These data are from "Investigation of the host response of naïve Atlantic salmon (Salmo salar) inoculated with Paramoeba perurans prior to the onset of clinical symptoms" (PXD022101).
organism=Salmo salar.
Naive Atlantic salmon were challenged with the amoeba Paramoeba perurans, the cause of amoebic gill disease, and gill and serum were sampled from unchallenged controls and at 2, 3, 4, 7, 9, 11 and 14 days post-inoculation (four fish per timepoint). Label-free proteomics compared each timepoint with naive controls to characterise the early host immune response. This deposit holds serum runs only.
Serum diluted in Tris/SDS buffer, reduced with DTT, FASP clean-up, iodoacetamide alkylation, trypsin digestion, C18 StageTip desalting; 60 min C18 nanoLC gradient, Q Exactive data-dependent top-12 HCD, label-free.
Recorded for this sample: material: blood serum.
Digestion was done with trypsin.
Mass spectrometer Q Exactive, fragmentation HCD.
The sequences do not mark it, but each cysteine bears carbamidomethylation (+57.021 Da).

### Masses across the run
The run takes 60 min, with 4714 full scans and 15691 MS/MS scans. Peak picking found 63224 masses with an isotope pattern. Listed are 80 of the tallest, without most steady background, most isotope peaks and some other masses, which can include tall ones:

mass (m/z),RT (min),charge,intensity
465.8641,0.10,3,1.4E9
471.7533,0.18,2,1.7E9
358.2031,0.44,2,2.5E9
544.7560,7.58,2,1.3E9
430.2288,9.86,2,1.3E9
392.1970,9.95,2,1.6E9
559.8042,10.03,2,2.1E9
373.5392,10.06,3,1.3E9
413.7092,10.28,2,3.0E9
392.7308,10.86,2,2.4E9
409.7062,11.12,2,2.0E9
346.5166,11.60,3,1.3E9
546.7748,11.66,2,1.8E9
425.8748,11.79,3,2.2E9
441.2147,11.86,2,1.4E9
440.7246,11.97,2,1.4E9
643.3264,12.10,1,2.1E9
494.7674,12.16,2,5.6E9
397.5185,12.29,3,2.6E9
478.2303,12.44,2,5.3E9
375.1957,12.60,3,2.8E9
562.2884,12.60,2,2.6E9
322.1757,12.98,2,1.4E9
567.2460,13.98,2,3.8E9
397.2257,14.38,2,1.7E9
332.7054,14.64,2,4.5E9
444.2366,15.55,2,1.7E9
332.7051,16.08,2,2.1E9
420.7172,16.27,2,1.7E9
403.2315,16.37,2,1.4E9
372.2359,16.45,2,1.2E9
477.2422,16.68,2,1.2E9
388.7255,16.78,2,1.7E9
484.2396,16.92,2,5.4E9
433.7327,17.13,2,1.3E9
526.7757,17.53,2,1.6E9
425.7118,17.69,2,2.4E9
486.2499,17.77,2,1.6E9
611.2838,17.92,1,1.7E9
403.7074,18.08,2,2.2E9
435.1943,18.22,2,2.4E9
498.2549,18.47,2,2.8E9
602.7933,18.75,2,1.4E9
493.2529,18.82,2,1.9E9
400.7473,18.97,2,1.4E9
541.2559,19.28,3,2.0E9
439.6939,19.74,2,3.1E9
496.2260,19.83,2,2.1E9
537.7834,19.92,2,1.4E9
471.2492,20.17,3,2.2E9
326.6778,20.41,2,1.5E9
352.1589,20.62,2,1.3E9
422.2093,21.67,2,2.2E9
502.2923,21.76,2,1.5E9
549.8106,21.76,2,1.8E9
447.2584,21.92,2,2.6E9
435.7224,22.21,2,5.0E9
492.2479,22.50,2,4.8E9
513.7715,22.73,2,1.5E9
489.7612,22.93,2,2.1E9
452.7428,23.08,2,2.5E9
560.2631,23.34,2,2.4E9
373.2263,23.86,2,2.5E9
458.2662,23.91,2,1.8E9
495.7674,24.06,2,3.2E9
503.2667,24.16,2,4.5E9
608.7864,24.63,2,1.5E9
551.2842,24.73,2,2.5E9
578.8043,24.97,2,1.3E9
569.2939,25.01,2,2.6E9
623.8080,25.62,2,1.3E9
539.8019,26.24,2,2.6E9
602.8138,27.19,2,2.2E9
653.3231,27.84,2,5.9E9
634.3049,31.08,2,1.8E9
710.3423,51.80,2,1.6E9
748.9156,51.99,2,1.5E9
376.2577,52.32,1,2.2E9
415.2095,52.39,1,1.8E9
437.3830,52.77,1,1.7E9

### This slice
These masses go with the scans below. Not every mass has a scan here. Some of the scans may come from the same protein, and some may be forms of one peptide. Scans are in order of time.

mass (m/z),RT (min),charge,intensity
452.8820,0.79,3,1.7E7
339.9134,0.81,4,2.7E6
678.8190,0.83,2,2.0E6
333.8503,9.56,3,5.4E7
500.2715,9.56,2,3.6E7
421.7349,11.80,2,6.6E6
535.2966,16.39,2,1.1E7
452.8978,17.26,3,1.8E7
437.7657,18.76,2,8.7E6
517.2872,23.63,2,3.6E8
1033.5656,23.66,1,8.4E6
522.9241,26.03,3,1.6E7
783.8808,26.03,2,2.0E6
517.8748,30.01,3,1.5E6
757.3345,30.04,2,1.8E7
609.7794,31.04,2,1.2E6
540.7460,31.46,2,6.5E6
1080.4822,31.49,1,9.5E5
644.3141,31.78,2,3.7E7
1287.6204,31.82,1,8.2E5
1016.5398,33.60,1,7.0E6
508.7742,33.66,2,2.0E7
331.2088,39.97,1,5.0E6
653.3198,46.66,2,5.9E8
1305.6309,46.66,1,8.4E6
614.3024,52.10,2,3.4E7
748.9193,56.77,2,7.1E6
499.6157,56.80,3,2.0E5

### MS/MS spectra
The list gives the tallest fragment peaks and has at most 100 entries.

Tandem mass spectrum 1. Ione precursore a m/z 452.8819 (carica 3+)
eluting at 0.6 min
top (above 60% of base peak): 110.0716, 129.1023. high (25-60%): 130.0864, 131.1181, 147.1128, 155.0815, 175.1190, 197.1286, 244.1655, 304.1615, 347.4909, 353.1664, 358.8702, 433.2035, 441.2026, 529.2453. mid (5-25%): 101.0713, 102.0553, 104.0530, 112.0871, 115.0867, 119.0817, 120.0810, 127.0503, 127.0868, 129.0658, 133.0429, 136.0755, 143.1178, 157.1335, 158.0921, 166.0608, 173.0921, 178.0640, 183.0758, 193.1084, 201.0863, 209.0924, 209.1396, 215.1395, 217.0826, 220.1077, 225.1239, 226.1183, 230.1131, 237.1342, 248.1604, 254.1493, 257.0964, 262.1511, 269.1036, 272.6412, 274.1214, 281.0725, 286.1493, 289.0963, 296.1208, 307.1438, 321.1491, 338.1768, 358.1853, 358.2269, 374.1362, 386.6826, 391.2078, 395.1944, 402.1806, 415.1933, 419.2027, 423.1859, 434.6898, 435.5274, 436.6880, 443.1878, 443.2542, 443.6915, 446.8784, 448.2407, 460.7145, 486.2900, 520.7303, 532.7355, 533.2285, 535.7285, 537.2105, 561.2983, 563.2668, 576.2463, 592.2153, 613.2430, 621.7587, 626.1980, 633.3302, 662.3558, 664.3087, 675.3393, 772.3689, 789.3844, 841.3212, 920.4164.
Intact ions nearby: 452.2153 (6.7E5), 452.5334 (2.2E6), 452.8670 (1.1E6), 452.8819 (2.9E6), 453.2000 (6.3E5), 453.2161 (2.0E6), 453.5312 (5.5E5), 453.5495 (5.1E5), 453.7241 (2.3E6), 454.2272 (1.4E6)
Call: EAVHMNNKEER
Est. probability: 99%
Alternatives: none
Protein: C3/C5 convertase (LOC106563698, A0A1S3L2E5)
Ions assigned:
y1: 175.1190
y2: 304.1615
y3: 433.2035
y4: 561.2983
y5: 675.3393
y5++: 338.1768
y6: 789.3844
y6++: 395.1944
y7: 920.4164
y7++: 460.7145
y8++: 529.2453
y8+++: 353.1664
b2: 201.0863
y1-NH3: 158.0921
y2-H2O: 286.1493
y3-H2O: 415.1933
y4-NH3++: 272.6412
y6-NH3++: 386.6826
y8-NH3++: 520.7303
b2-H2O: 183.0758
b4-H2O: 419.2027
a1: 102.0553
a2: 173.0921
p-H2O+++: 446.8784
M immonium: 104.0530
H immonium: 110.0716
R-NH3 immonium: 112.0871

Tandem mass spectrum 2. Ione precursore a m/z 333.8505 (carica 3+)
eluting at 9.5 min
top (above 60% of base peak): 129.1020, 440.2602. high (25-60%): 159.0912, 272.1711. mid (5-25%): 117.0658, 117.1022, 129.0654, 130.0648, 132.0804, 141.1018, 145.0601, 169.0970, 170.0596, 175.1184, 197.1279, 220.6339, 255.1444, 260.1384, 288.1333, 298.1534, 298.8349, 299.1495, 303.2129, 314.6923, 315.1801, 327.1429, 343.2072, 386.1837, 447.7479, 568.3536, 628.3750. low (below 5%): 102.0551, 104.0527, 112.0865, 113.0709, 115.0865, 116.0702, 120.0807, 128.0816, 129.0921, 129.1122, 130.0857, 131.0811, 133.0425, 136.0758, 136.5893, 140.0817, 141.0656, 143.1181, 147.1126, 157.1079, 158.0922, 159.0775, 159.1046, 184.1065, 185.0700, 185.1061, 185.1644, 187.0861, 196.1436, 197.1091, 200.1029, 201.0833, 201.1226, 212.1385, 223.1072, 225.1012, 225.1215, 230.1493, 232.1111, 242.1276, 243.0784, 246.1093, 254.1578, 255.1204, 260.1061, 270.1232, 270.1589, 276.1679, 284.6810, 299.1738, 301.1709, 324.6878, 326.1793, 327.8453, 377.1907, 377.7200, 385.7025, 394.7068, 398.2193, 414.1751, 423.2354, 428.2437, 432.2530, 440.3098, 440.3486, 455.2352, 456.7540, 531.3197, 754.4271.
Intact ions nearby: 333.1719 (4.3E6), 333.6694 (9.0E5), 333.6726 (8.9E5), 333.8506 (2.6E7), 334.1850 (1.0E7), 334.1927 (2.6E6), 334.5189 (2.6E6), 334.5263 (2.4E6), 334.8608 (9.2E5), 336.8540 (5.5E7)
Call: SGTWKPAPR
Est. probability: 99%
Alternatives: none
Protein: C3/C5 convertase (LOC106563698, A0A1S3L2E5)
Ions assigned:
y1: 175.1184
y2: 272.1711
y2++: 136.5893
y3: 343.2072
y4: 440.2602
y4++: 220.6339
y5: 568.3536
y5++: 284.6810
y6: 754.4271
y6++: 377.7200
y7++: 428.2437
y8++: 456.7540
b2: 145.0601
b3: 246.1093
y1-H2O: 157.1079
y1-NH3: 158.0922
y2-H2O: 254.1578
y2-NH3: 255.1444
y3-NH3: 326.1793
y4-NH3: 423.2354
y5-NH3++: 276.1679
y8-H2O++: 447.7479
b4-H2O: 414.1751
a2: 117.0658
p-H2O+++: 327.8453
GT-CO internal: 131.0811
GT-H2O internal: 141.0656
PA-CO internal: 141.1018
GT internal: 159.0775
PA internal: 169.0970
TW-CO internal: 260.1384
TW-H2O internal: 270.1232
TW internal: 288.1333
WK internal: 315.1801
R-NH3 immonium: 112.0865
R immonium: 129.1122
W immonium: 159.0912

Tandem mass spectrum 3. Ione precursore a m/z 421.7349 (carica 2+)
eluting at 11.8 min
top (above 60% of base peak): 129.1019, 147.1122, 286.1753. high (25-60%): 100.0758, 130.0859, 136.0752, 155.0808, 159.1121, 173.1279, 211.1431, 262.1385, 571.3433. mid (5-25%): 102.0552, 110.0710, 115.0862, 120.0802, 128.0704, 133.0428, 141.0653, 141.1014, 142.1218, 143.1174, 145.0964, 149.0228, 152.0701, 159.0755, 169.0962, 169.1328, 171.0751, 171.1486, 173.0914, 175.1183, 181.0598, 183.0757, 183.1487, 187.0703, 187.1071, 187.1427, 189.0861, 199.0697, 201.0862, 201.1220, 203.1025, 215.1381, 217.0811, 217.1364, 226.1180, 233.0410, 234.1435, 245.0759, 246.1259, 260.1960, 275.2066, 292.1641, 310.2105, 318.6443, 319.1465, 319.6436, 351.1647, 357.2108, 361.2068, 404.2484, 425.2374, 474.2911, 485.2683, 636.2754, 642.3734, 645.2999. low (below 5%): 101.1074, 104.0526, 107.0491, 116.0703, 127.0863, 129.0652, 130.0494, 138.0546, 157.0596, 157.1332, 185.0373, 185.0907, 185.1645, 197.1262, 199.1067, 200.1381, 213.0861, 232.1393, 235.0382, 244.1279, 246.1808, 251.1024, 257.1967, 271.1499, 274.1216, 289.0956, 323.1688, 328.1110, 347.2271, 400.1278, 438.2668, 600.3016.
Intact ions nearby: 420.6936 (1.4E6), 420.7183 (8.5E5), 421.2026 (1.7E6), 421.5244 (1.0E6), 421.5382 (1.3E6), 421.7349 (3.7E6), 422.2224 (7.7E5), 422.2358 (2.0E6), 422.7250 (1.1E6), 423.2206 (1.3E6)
Call: EAAPLVDK
Est. probability: 99%
Alternatives: none
Protein: Apolipoprotein A-II (LOC106605687, A0A1S3RYP1)
Ions assigned:
y1: 147.1122
y2: 262.1385
y3: 361.2068
y4: 474.2911
y5: 571.3433
y5++: 286.1753
y6: 642.3734
y7++: 357.2108
b2: 201.0862
y1-H2O: 129.1019
y1-NH3: 130.0859
b2-H2O: 183.0757
b4-H2O: 351.1647
a1: 102.0552
a2: 173.0914
a3: 244.1279
PLV internal: 310.2105
PLVD internal: 425.2374
K immonium: 101.1074

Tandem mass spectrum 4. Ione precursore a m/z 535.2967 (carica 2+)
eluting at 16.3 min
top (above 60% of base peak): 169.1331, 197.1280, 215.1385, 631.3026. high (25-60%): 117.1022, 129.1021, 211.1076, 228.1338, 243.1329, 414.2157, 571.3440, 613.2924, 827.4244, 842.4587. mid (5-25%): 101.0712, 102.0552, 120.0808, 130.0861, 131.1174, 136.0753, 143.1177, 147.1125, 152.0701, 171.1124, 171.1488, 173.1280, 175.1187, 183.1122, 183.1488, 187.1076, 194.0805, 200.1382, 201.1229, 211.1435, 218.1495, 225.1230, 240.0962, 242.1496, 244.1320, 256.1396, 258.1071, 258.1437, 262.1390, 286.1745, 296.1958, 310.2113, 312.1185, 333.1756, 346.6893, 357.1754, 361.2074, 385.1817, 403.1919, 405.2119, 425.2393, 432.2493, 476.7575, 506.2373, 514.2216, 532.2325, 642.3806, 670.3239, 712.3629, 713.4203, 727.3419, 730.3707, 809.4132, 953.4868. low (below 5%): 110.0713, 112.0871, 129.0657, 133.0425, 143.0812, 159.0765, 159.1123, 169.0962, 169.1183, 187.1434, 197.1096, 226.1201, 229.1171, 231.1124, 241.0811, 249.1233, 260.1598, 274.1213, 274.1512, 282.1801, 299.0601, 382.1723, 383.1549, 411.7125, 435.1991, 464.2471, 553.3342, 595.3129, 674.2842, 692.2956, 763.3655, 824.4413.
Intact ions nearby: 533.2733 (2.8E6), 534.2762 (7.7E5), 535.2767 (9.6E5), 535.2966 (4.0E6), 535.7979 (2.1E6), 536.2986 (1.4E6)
Compared with scan 3, this peptide measures about 227.12 Da heavier. Shared peaks include that scan's y1, y2, y3, y5, y5++ and y6.
Call: VQEAAPLVDK
Est. probability: 99%
Alternatives: none
Protein: Apolipoprotein A-II (LOC106605687, A0A1S3RYP1)
Ions assigned:
y1: 147.1125
y2: 262.1390
y3: 361.2074
y5: 571.3440
y5++: 286.1745
y6: 642.3806
y7: 713.4203
y8: 842.4587
b2: 228.1338
b3: 357.1754
y1-H2O: 129.1021
y1-NH3: 130.0861
y2-H2O: 244.1320
y5-H2O: 553.3342
y8-H2O: 824.4413
y9-NH3: 953.4868
y9-H2O++: 476.7575
b2-NH3: 211.1076
a2: 200.1382
APL internal: 282.1801
PLV internal: 310.2113
PLVD internal: 425.2393
Q immonium: 101.0712
E immonium: 102.0552

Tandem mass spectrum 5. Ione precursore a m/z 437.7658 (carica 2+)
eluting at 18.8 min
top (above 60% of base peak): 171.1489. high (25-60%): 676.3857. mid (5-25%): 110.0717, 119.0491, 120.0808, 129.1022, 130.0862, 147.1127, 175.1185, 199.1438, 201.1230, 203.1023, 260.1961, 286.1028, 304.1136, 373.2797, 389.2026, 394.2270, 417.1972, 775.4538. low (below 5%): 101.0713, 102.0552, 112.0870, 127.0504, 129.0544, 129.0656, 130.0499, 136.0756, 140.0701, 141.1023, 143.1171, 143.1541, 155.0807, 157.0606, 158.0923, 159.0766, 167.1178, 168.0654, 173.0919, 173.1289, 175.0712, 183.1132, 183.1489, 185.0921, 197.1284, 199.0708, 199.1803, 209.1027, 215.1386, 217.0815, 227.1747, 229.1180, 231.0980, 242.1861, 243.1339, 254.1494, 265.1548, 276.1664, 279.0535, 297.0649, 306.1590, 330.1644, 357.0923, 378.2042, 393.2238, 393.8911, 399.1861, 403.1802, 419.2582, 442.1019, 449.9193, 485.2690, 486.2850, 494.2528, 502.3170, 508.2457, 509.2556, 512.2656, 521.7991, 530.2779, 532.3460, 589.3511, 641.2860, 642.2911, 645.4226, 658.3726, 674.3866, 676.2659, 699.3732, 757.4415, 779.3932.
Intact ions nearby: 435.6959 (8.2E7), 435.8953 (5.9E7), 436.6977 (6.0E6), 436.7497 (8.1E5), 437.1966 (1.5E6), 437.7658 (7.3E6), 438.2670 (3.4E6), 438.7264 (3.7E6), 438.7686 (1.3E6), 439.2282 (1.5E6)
Call: VVSSEILK
Est. probability: 99%
Alternatives: none
Protein: Apolipoprotein D (apoda.1, A0A1S3QZH9)
Ions assigned:
y1: 147.1127
y2: 260.1961
y3: 373.2797
y4: 502.3170
y5: 589.3511
y6: 676.3857
y7: 775.4538
b2: 199.1438
y1-H2O: 129.1022
y1-NH3: 130.0862
y2-H2O: 242.1861
y6-H2O: 658.3726
y7-H2O: 757.4415
a2: 171.1489
SS-H2O internal: 157.0606
SS internal: 175.0712
SE-H2O internal: 199.0708
IL-CO internal: 199.1803
EI-CO internal: 215.1386
SE internal: 217.0815
IL internal: 227.1747
EI internal: 243.1339
SSE-H2O internal: 286.1028
SSE internal: 304.1136
SEI internal: 330.1644
VSSE internal: 403.1802
SSEI internal: 417.1972
E immonium: 102.0552

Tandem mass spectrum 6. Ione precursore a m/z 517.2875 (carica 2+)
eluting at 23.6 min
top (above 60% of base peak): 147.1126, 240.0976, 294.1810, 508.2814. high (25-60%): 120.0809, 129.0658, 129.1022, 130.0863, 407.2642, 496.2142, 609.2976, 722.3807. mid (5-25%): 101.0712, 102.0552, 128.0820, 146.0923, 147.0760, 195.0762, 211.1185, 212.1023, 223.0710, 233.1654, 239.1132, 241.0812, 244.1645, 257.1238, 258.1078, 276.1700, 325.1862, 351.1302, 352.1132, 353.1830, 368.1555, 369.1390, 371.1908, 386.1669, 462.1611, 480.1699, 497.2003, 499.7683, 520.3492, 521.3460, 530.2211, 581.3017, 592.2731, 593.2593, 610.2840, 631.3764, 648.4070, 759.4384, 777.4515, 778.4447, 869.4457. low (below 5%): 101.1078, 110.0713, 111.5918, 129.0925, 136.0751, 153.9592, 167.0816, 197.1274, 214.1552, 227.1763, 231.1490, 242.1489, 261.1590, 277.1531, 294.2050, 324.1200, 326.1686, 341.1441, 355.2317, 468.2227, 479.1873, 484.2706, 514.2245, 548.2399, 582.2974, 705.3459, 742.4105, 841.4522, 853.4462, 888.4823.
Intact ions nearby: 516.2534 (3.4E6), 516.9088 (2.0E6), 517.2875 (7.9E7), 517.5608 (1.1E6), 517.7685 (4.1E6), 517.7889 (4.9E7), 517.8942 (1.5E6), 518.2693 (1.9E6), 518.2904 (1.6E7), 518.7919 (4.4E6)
Call: QQEQILFK
Est. probability: 99%
Alternatives: none
Protein: C3/C5 convertase (LOC106563698, A0A1S3L2E5)
Ions assigned:
y1: 147.1126
y2: 294.1810
y3: 407.2642
y4: 520.3492
y5: 648.4070
y6: 777.4515
b2: 257.1238
b3: 386.1669
b4: 514.2245
y1-H2O: 129.1022
y1-NH3: 130.0863
y2-H2O: 276.1700
y2-NH3: 277.1531
y5-NH3: 631.3764
y6-H2O: 759.4384
y7-NH3: 888.4823
b2-H2O: 239.1132
b2-NH3: 240.0976
b3-H2O: 368.1555
b3-NH3: 369.1390
b4-H2O: 496.2142
b4-NH3: 497.2003
b5-H2O: 609.2976
b5-NH3: 610.2840
b6-H2O: 722.3807
b7-H2O: 869.4457
a1: 101.0712
p-H2O++: 508.2814
QI-CO internal: 214.1552
IL internal: 227.1763
LF-CO internal: 233.1654
QI internal: 242.1489
QE internal: 258.1078
LF internal: 261.1590
EQI-H2O internal: 353.1830
QIL internal: 355.2317
EQI internal: 371.1908
K immonium: 101.1078
E immonium: 102.0552
F immonium: 120.0809

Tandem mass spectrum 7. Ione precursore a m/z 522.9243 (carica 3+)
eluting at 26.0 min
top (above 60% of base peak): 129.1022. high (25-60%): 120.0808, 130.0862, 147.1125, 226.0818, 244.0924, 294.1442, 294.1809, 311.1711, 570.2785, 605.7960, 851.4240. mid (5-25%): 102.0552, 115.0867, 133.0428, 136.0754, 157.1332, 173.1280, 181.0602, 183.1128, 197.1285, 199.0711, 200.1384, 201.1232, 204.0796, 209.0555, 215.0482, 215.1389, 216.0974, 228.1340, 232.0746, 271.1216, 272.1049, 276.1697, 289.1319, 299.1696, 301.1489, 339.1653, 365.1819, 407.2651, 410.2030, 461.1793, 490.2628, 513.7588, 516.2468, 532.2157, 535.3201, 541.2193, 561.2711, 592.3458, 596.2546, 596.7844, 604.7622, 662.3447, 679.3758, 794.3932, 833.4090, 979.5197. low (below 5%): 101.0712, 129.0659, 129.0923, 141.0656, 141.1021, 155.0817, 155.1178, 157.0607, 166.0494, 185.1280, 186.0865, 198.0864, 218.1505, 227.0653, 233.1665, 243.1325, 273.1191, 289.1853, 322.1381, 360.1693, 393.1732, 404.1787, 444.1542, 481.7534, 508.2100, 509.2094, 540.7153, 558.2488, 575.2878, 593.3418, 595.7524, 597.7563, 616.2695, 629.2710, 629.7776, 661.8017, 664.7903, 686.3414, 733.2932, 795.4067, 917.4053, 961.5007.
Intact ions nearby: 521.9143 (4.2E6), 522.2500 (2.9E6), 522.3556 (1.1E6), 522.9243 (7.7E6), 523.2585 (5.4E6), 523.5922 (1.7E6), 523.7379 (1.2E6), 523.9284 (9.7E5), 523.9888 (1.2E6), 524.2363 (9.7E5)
Call: ENIACKGDSGGALFK
Est. probability: 99%
Alternatives: none
Protein: C3/C5 convertase (LOC106563698, A0A1S3L2E5)
Ions assigned:
y1: 147.1125
y2: 294.1809
y3: 407.2651
y5: 535.3201
y6: 592.3458
y7: 679.3758
y9: 851.4240
y10: 979.5197
y10++: 490.2628
y11++: 570.2785
y12++: 605.7960
y13++: 662.3447
b2: 244.0924
y1-H2O: 129.1022
y1-NH3: 130.0862
y2-H2O: 276.1697
y9-H2O: 833.4090
y10-H2O: 961.5007
y10-NH3++: 481.7534
y11-H2O++: 561.2711
b2-H2O: 226.0818
b2-NH3: 227.0653
b3-H2O: 339.1653
b4-H2O: 410.2030
b10-NH3++: 508.2100
a1: 102.0552
a2: 216.0974
GA-CO internal: 101.0712
GA internal: 129.0659
IA-CO internal: 157.1332
IA internal: 185.1280
GGA internal: 186.0865
NI-CO internal: 200.1384
AC-CO internal: 204.0796
NI internal: 228.1340
AC internal: 232.0746
SGGA internal: 273.1191
CK internal: 289.1319
NIA internal: 299.1696
KGD internal: 301.1489
ACK internal: 360.1693
CKGD internal: 461.1793
F immonium: 120.0808
C(cam) immonium: 133.0428

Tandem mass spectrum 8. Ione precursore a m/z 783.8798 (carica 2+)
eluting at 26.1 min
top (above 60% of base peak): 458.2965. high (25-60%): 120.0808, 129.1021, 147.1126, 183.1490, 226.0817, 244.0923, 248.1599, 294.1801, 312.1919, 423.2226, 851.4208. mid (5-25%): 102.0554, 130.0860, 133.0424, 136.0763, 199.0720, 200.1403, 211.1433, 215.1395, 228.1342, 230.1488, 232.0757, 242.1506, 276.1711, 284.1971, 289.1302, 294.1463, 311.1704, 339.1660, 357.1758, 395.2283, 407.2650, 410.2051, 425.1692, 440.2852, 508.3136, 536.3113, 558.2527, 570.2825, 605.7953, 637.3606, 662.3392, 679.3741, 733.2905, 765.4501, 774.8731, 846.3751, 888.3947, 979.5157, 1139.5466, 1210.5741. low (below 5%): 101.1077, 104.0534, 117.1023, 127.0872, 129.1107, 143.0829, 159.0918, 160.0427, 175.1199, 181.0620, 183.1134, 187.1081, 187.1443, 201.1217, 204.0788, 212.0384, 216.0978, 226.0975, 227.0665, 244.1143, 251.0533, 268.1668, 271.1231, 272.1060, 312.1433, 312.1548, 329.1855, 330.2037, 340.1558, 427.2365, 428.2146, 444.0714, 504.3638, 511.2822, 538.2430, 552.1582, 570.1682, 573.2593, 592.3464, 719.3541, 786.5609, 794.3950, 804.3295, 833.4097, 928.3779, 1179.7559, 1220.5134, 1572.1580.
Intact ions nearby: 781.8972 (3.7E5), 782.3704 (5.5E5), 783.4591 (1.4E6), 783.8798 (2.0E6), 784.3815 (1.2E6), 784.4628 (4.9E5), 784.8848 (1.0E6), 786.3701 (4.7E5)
Same neutral mass as scan 7, in a different charge state and at about the same time. Recurring here: scan 7's y3, y6, y7, y9, y10, y11++, y12++ and y13++.
Call: ENIACKGDSGGALFK
Est. probability: 99%
Alternatives: none
Protein: C3/C5 convertase (LOC106563698, A0A1S3L2E5)
Ions assigned:
y1: 147.1126
y2: 294.1801
y3: 407.2650
y6: 592.3464
y7: 679.3741
y8: 794.3950
y9: 851.4208
y10: 979.5157
y11: 1139.5466
y11++: 570.2825
y12: 1210.5741
y12++: 605.7953
y13++: 662.3392
y14++: 719.3541
b2: 244.0923
b3: 357.1758
b4: 428.2146
b8: 888.3947
y1-H2O: 129.1021
y1-NH3: 130.0860
y2-H2O: 276.1711
y9-H2O: 833.4097
b2-H2O: 226.0817
b2-NH3: 227.0665
b3-H2O: 339.1660
b4-H2O: 410.2051
a1: 102.0554
a2: 216.0978
a3: 329.1855
p-H2O++: 774.8731
NI-CO internal: 200.1403
AC-CO internal: 204.0788
NI internal: 228.1342
AC internal: 232.0757
GAL internal: 242.1506
CK internal: 289.1302
K immonium: 101.1077
F immonium: 120.0808
C(cam) immonium: 133.0424

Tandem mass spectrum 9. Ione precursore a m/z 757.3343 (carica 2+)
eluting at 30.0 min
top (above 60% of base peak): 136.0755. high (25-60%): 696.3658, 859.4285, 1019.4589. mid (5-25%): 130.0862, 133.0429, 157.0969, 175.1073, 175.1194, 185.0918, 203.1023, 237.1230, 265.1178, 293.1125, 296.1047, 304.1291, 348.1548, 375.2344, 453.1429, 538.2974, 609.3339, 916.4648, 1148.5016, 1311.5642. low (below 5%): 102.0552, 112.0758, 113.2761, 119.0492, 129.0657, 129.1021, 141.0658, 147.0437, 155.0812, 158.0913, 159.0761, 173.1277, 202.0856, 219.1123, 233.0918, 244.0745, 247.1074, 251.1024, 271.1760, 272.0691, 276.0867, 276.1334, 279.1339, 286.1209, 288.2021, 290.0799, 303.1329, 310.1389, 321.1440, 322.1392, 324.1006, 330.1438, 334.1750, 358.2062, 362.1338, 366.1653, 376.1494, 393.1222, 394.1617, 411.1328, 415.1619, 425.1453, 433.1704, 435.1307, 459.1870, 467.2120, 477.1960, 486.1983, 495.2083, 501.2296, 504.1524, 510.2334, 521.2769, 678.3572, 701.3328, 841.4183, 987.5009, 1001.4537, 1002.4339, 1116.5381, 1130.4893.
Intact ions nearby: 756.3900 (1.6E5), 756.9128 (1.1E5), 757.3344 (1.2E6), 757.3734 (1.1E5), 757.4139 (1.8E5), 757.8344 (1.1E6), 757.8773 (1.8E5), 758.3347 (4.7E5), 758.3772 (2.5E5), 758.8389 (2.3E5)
Call: TTYECYSAYSLR
Est. probability: 99%
Alternatives: none
Protein: C3/C5 convertase (LOC106563698, A0A1S3L2E5)
Ions assigned:
y1: 175.1194
y2: 288.2021
y3: 375.2344
y4: 538.2974
y5: 609.3339
y6: 696.3658
y7: 859.4285
y8: 1019.4589
y8++: 510.2334
y9: 1148.5016
y10: 1311.5642
b2: 203.1023
b3: 366.1653
b4: 495.2083
y1-NH3: 158.0913
y2-NH3: 271.1760
y3-NH3: 358.2062
y6-H2O: 678.3572
y7-H2O: 841.4183
y8-H2O: 1001.4537
y8-NH3: 1002.4339
y8-H2O++: 501.2296
y9-H2O: 1130.4893
b2-H2O: 185.0918
b3-H2O: 348.1548
b4-H2O: 477.1960
a2: 175.1073
a4: 467.2120
SA-H2O internal: 141.0658
SA internal: 159.0761
YS-H2O internal: 233.0918
TY-CO internal: 237.1230
TY-H2O internal: 247.1074
YS internal: 251.1024
TY internal: 265.1178
EC-H2O internal: 272.0691
EC internal: 290.0799
YE internal: 293.1125
CY-CO internal: 296.1047
YSA-H2O internal: 304.1291
YSA internal: 322.1392
CY internal: 324.1006
TYE-H2O internal: 376.1494
CYS-H2O internal: 393.1222
TYE internal: 394.1617
CYS internal: 411.1328
YEC-H2O internal: 435.1307
YEC internal: 453.1429
E immonium: 102.0552
C(cam) immonium: 133.0429
Y immonium: 136.0755

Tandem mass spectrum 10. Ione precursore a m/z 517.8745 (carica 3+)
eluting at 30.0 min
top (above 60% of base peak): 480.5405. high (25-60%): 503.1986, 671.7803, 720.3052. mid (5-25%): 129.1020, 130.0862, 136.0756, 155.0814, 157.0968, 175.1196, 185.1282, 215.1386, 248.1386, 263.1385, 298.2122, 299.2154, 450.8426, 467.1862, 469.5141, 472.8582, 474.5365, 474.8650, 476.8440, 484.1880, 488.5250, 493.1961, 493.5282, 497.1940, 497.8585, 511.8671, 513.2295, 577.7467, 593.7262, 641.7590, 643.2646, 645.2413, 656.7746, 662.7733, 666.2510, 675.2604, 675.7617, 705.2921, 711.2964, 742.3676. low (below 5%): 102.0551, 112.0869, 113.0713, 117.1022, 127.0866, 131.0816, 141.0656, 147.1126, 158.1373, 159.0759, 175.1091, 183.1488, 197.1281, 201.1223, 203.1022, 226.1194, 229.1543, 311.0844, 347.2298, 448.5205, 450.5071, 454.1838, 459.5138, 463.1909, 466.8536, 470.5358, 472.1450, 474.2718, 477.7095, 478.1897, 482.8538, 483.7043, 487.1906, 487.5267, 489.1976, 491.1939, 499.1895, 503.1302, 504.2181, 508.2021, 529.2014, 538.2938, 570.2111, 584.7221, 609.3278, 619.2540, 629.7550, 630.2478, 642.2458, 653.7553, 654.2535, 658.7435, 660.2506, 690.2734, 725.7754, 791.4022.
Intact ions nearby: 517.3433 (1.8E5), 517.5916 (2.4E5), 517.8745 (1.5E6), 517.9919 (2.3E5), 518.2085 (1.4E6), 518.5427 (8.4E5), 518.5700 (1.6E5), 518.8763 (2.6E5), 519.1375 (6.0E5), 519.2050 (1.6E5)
Call: TTYECYSAYSLR plus a calcium ion in place of two protons (+37.947 Da), site not determined
Est. probability: 35%
Alternatives: none
Protein: C3/C5 convertase (LOC106563698, A0A1S3L2E5), if the peptide is right
Ions assigned:
y1: 175.1196
y4: 538.2938
y5: 609.3278
y9++: 593.7262
y10++: 675.2604
y10+++: 450.5071
y11++: 725.7754
y11+++: 484.1880
b2: 203.1022
y9-H2O++: 584.7221
y10-H2O++: 666.2510
a2: 175.1091
p-H2O+++: 511.8671
R-NH3 immonium: 112.0869
Y immonium: 136.0756
y10+++ iso1: 450.8426
y10++ iso1: 675.7617

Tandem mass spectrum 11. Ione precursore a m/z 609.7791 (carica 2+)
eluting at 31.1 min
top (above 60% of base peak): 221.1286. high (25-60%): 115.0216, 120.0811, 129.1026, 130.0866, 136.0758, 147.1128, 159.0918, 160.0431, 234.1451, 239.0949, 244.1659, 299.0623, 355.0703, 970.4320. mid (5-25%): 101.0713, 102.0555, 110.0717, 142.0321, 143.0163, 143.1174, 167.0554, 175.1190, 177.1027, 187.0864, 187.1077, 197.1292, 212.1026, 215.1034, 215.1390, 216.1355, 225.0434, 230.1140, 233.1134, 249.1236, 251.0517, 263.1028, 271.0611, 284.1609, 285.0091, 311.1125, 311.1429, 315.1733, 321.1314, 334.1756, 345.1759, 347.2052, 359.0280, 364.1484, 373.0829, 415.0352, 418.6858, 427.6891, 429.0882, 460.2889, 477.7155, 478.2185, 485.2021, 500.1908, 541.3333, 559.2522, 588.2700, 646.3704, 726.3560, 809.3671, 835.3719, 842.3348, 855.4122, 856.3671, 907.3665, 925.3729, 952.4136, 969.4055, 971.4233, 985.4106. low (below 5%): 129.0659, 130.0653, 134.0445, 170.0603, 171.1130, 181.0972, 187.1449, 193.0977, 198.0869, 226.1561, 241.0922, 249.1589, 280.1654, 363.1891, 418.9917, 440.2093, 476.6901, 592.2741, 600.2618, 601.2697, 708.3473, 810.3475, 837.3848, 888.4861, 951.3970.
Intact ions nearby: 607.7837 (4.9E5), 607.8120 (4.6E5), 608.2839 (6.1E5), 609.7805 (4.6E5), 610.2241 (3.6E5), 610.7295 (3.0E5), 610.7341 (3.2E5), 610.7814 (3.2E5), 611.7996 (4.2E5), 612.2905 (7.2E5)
Call: TFDEIIDESK and a sodium ion in place of a proton (+21.982 Da), position not fixed by the fragments
Est. probability: 90%
Alternatives: none
Protein: C3/C5 convertase (LOC106563698, A0A1S3L2E5)
Ions assigned:
y1: 147.1128
y2: 234.1451
y3: 363.1891
y4: 500.1908
y6: 726.3560
y7: 855.4122
y8: 970.4320
y9++: 559.2522
b2: 249.1236
b3: 364.1484
b7: 856.3671
b8: 985.4106
y1-H2O: 129.1026
y1-NH3: 130.0866
y2-H2O: 216.1355
y3-H2O: 345.1759
y6-H2O: 708.3473
y7-H2O: 837.3848
y8-H2O: 952.4136
b5-H2O: 588.2700
a2: 221.1286
p-NH3++: 601.2697
E immonium: 102.0555
F immonium: 120.0811

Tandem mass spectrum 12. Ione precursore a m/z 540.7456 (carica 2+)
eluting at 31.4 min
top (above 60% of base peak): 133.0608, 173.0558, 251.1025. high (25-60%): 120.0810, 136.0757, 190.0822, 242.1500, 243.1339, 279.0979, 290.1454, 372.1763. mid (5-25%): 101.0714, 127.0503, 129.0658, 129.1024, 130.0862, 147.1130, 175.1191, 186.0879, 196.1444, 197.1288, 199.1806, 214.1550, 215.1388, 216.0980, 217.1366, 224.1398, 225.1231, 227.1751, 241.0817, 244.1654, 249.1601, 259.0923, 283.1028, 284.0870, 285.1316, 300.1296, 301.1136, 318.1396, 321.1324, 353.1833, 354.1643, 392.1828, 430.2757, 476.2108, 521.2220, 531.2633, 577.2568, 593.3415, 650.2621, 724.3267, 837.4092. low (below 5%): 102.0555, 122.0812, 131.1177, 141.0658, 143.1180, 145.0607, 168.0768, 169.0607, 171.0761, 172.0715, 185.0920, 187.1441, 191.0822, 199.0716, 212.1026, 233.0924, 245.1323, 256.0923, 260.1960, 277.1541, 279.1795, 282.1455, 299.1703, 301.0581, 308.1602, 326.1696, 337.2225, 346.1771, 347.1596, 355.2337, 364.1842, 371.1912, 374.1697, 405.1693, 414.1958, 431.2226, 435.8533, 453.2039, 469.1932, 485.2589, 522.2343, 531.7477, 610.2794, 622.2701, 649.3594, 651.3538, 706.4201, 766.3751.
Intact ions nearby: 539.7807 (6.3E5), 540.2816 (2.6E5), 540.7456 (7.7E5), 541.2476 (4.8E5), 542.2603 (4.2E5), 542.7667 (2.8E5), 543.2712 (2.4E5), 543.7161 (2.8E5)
Call: DYIEELQGN
Est. probability: 99%
Alternatives: none
Protein: Apolipoprotein A-II (LOC106605687, A0A1S3RYP1)
Ions assigned:
y1: 133.0608
y2: 190.0822
y3: 318.1396
y4: 431.2226
b2: 279.0979
b3: 392.1828
b4: 521.2220
b5: 650.2621
y2-H2O: 172.0715
y2-NH3: 173.0558
y3-H2O: 300.1296
y3-NH3: 301.1136
y4-NH3: 414.1958
b3-H2O: 374.1697
a2: 251.1025
a3: 364.1842
a5: 622.2701
p-H2O++: 531.7477
QG internal: 186.0879
LQ-CO internal: 214.1550
IE-CO internal: 215.1388
IE-H2O internal: 225.1231
EE-H2O internal: 241.0817
LQ internal: 242.1500
IE internal: 243.1339
YI-CO internal: 249.1601
EE internal: 259.0923
YI internal: 277.1541
LQG internal: 299.1703
ELQ-H2O internal: 353.1833
IEE-H2O internal: 354.1643
ELQ internal: 371.1912
IEE internal: 372.1763
IEEL internal: 485.2589
Q immonium: 101.0714
E immonium: 102.0555
Y immonium: 136.0757

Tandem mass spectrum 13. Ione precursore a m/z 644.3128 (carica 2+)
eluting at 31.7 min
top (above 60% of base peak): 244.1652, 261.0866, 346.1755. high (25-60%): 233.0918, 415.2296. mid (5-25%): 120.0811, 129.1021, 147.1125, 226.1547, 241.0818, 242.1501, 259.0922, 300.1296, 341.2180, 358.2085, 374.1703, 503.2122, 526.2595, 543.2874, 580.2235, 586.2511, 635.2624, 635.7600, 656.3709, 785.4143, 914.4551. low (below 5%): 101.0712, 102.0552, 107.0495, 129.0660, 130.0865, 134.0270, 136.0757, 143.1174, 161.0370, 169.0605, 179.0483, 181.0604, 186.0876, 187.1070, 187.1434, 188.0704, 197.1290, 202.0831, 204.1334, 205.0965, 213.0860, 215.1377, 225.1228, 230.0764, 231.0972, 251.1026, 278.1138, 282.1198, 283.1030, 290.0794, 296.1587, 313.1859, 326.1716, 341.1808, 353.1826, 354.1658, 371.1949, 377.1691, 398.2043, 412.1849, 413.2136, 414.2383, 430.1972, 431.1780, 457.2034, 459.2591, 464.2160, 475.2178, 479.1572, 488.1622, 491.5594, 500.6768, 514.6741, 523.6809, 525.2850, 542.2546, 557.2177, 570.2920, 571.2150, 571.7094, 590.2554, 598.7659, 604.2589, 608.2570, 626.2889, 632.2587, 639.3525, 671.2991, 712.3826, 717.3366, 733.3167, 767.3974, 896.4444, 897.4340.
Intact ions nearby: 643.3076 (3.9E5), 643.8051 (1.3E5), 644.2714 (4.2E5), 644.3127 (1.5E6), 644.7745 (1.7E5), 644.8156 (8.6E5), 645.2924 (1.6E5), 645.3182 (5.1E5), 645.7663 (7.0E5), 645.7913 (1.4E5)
Call: D(-18.01)YIEELQGNPK
Est. probability: 90%
Alternatives: none
Protein: Apolipoprotein A-II (LOC106605687, A0A1S3RYP1)
Ions assigned:
y1: 147.1125
y2: 244.1652
y3: 358.2085
y4: 415.2296
y5: 543.2874
y6: 656.3709
y7: 785.4143
y8: 914.4551
b2: 261.0866
b3: 374.1703
b4: 503.2122
b5: 632.2587
y1-H2O: 129.1021
y1-NH3: 130.0865
y2-H2O: 226.1547
y3-NH3: 341.1808
y4-NH3: 398.2043
y5-NH3: 526.2595
y7-H2O: 767.3974
y8-H2O: 896.4444
y8-NH3: 897.4340
a2: 233.0918
a3: 346.1755
a4: 475.2178
a5: 604.2589
QG internal: 186.0876
EE-CO internal: 231.0972
EE-H2O internal: 241.0818
LQ internal: 242.1501
EE internal: 259.0922
QGN internal: 300.1296
ELQ-H2O internal: 353.1826
ELQ internal: 371.1949
LQGN internal: 413.2136
Q immonium: 101.0712
E immonium: 102.0552
Y immonium: 136.0757

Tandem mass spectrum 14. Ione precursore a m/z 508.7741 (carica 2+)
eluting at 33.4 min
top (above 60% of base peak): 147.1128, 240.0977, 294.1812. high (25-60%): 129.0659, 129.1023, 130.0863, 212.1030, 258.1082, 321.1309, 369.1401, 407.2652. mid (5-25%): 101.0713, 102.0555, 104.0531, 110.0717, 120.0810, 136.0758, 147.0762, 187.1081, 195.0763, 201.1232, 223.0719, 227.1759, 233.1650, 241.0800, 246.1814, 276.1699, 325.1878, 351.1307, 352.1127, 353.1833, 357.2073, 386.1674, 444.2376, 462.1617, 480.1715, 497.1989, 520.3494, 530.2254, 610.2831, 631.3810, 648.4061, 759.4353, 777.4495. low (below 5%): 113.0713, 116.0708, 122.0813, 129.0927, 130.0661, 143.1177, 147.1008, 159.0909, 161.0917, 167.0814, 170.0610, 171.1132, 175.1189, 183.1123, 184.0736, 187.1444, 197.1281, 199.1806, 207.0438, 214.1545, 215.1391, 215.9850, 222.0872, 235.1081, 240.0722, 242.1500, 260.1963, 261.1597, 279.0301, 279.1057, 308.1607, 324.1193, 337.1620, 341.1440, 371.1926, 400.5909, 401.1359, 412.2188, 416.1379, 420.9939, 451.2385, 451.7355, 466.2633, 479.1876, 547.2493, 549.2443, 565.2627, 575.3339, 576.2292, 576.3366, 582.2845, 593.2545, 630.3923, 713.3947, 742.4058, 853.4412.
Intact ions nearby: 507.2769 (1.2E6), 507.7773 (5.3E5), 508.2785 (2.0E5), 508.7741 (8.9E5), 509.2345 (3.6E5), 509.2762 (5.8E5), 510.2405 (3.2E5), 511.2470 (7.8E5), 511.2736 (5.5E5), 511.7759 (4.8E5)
Against scan 6, this peptide measures about 17.03 Da lighter. Shared peaks include that scan's y1, y2, y3, y4, y5 and y6. Moved by the same mass: that scan's b2 to 240.0977, b3 to 369.1401, b4 to 497.1989.
Call: (-17.03)-QQEQILFK
Est. probability: 99%
Alternatives: none
Protein: C3/C5 convertase (LOC106563698, A0A1S3L2E5)
Ions assigned:
y1: 147.1128
y2: 294.1812
y3: 407.2652
y4: 520.3494
y5: 648.4061
y6: 777.4495
b2: 240.0977
b3: 369.1401
b4: 497.1989
b5: 610.2831
y1-H2O: 129.1023
y1-NH3: 130.0863
y2-H2O: 276.1699
y5-NH3: 631.3810
y6-H2O: 759.4353
b2-H2O: 222.0872
b2-NH3: 223.0719
b3-H2O: 351.1307
b3-NH3: 352.1127
b4-H2O: 479.1876
b4-NH3: 480.1715
b5-NH3: 593.2545
a2: 212.1030
a3: 341.1440
a5: 582.2845
IL-CO internal: 199.1806
QI-CO internal: 214.1545
IL internal: 227.1759
LF-CO internal: 233.1650
QI internal: 242.1500
QE internal: 258.1082
LF internal: 261.1597
EQI-H2O internal: 353.1833
EQI internal: 371.1926
QEQ internal: 386.1674
Q immonium: 101.0713
E immonium: 102.0555
F immonium: 120.0810

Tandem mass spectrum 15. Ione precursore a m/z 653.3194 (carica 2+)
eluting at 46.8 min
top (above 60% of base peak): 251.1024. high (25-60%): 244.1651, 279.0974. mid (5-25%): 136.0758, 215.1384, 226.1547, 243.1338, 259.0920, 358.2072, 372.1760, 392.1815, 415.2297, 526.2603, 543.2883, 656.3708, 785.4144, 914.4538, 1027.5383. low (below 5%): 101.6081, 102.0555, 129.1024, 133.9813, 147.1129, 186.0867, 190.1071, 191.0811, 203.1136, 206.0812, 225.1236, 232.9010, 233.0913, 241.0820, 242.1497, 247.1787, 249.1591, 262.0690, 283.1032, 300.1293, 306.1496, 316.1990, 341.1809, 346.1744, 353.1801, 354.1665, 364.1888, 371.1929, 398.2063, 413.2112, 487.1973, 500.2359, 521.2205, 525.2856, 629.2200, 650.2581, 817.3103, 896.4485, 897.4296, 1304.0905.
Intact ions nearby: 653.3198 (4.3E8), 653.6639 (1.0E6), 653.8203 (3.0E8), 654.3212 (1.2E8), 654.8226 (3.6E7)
Against scan 13, the neutral mass is about 18.01 Da heavier. Shared peaks include scan 13's y1, y2, y3, y4, y5, y6, y7 and y8. Shifted by that mass: scan 13's b2 to 279.0974, b3 to 392.1815, b4 to 521.2205.
Call: DYIEELQGNPK
Est. probability: 99%
Alternatives: none
Protein: Apolipoprotein A-II (LOC106605687, A0A1S3RYP1)
Ions assigned:
y1: 147.1129
y2: 244.1651
y3: 358.2072
y4: 415.2297
y5: 543.2883
y6: 656.3708
y7: 785.4144
y8: 914.4538
y9: 1027.5383
b2: 279.0974
b3: 392.1815
b4: 521.2205
y1-H2O: 129.1024
y2-H2O: 226.1547
y3-NH3: 341.1809
y4-NH3: 398.2063
y5-NH3: 526.2603
y8-H2O: 896.4485
y8-NH3: 897.4296
a2: 251.1024
a3: 364.1888
QG internal: 186.0867
IE-CO internal: 215.1384
IE-H2O internal: 225.1236
EE-H2O internal: 241.0820
LQ internal: 242.1497
IE internal: 243.1338
EE internal: 259.0920
QGN internal: 300.1293
ELQ-H2O internal: 353.1801
IEE-H2O internal: 354.1665
ELQ internal: 371.1929
IEE internal: 372.1760
LQGN internal: 413.2112
EELQ internal: 500.2359
E immonium: 102.0555
Y immonium: 136.0758

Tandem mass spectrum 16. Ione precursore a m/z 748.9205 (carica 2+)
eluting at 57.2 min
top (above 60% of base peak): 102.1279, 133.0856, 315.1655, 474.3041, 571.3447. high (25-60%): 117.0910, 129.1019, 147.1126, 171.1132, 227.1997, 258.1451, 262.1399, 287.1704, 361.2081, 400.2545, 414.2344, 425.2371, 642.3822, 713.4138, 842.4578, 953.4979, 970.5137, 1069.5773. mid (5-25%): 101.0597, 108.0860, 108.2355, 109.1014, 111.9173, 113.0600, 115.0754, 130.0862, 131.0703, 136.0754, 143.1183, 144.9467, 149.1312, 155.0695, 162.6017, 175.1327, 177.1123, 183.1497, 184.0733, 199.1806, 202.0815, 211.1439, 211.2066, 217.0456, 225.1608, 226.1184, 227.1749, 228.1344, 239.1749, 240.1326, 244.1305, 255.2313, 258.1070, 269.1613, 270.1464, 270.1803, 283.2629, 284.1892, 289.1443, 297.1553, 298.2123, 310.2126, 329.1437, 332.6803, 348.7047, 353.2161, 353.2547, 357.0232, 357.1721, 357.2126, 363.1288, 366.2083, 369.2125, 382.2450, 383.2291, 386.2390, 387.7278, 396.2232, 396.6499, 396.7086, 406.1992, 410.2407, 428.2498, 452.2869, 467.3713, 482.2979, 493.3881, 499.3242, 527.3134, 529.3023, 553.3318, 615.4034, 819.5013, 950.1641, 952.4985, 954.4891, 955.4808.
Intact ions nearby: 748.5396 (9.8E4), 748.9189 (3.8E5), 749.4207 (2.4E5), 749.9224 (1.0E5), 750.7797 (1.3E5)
Against scan 4, the neutral mass is about 427.25 Da heavier. The peaks in common include that scan's y1, y2, y3, y5, y6, y7 and y8.
Call: IGSGLVQEAAPLVDK
Est. probability: 99%
Alternatives: none
Protein: Apolipoprotein A-II (LOC106605687, A0A1S3RYP1)
Ions assigned:
y1: 147.1126
y2: 262.1399
y3: 361.2081
y5: 571.3447
y6: 642.3822
y7: 713.4138
y7++: 357.2126
y8: 842.4578
y9: 970.5137
y10: 1069.5773
b2: 171.1132
b3: 258.1451
b4: 315.1655
b5: 428.2498
b6: 527.3134
y1-H2O: 129.1019
y1-NH3: 130.0862
y2-H2O: 244.1305
y5-H2O: 553.3318
y7-NH3++: 348.7047
y9-H2O: 952.4985
y9-NH3: 953.4979
b3-H2O: 240.1326
b4-H2O: 297.1553
b5-H2O: 410.2407
a2: 143.1183
a4: 287.1704
a5: 400.2545
a6: 499.3242
GSG-H2O internal: 184.0733
GSG internal: 202.0815
GLV internal: 270.1803
PLV internal: 310.2126
QEA internal: 329.1437
AAPL internal: 353.2161
PLVD internal: 425.2371

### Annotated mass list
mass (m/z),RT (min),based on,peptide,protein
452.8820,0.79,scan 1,EAVHMNNKEER,C3/C5 convertase (A0A1S3L2E5)
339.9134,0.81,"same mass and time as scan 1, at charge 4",EAVHMNNKEER,C3/C5 convertase (A0A1S3L2E5)
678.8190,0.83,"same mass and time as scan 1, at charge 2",EAVHMNNKEER,C3/C5 convertase (A0A1S3L2E5)
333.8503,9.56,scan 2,SGTWKPAPR,C3/C5 convertase (A0A1S3L2E5)
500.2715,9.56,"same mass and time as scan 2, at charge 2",SGTWKPAPR,C3/C5 convertase (A0A1S3L2E5)
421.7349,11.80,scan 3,EAAPLVDK,Apolipoprotein A-II (A0A1S3RYP1)
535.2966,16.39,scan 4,VQEAAPLVDK,Apolipoprotein A-II (A0A1S3RYP1)
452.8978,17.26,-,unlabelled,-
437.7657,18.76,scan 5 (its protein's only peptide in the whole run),VVSSEILK,apoda.1 (rests on one peptide)
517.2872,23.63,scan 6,QQEQILFK,C3/C5 convertase (A0A1S3L2E5)
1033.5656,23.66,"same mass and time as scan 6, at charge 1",QQEQILFK,C3/C5 convertase (A0A1S3L2E5)
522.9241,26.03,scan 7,ENIACKGDSGGALFK,C3/C5 convertase (A0A1S3L2E5)
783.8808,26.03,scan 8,ENIACKGDSGGALFK,C3/C5 convertase (A0A1S3L2E5)
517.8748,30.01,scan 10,"TTYECYSAYSLR, carrying a calcium ion in place of two protons (+37.947 Da) at an undetermined site (only a guess)","C3/C5 convertase (A0A1S3L2E5), if the peptide is right"
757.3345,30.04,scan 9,TTYECYSAYSLR,C3/C5 convertase (A0A1S3L2E5)
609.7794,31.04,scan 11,TFDEIIDESK with a sodium ion in place of a proton (+21.982 Da); the site is not settled,C3/C5 convertase (A0A1S3L2E5)
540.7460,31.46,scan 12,DYIEELQGN,Apolipoprotein A-II (A0A1S3RYP1)
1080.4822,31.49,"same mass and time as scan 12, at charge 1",DYIEELQGN,Apolipoprotein A-II (A0A1S3RYP1)
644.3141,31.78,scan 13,D(-18.01)YIEELQGNPK,Apolipoprotein A-II (A0A1S3RYP1)
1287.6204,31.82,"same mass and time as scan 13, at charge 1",D(-18.01)YIEELQGNPK,Apolipoprotein A-II (A0A1S3RYP1)
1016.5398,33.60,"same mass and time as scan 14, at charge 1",(-17.03)-QQEQILFK,C3/C5 convertase (A0A1S3L2E5)
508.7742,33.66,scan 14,(-17.03)-QQEQILFK,C3/C5 convertase (A0A1S3L2E5)
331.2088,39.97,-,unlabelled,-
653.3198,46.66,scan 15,DYIEELQGNPK,Apolipoprotein A-II (A0A1S3RYP1)
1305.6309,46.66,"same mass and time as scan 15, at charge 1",DYIEELQGNPK,Apolipoprotein A-II (A0A1S3RYP1)
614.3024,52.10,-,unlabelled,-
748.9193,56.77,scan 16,IGSGLVQEAAPLVDK,Apolipoprotein A-II (A0A1S3RYP1)
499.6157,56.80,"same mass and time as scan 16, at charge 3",IGSGLVQEAAPLVDK,Apolipoprotein A-II (A0A1S3RYP1)

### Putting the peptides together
- Scans 1, 2, 6, 7, 8, 9, 11 and 14: 6 peptides of C3/C5 convertase (LOC106563698, A0A1S3L2E5). These scans cover residues 75-83, 119-130, 401-411, 456-465, 613-620 and 690-704 of its 773 residues. Scan 10 may belong here too.
- Scans 3, 4, 12, 13, 15 and 16: 5 peptides of Apolipoprotein A-II (LOC106605687, A0A1S3RYP1). These scans cover residues 114-124 and 131-145 of its 185 residues.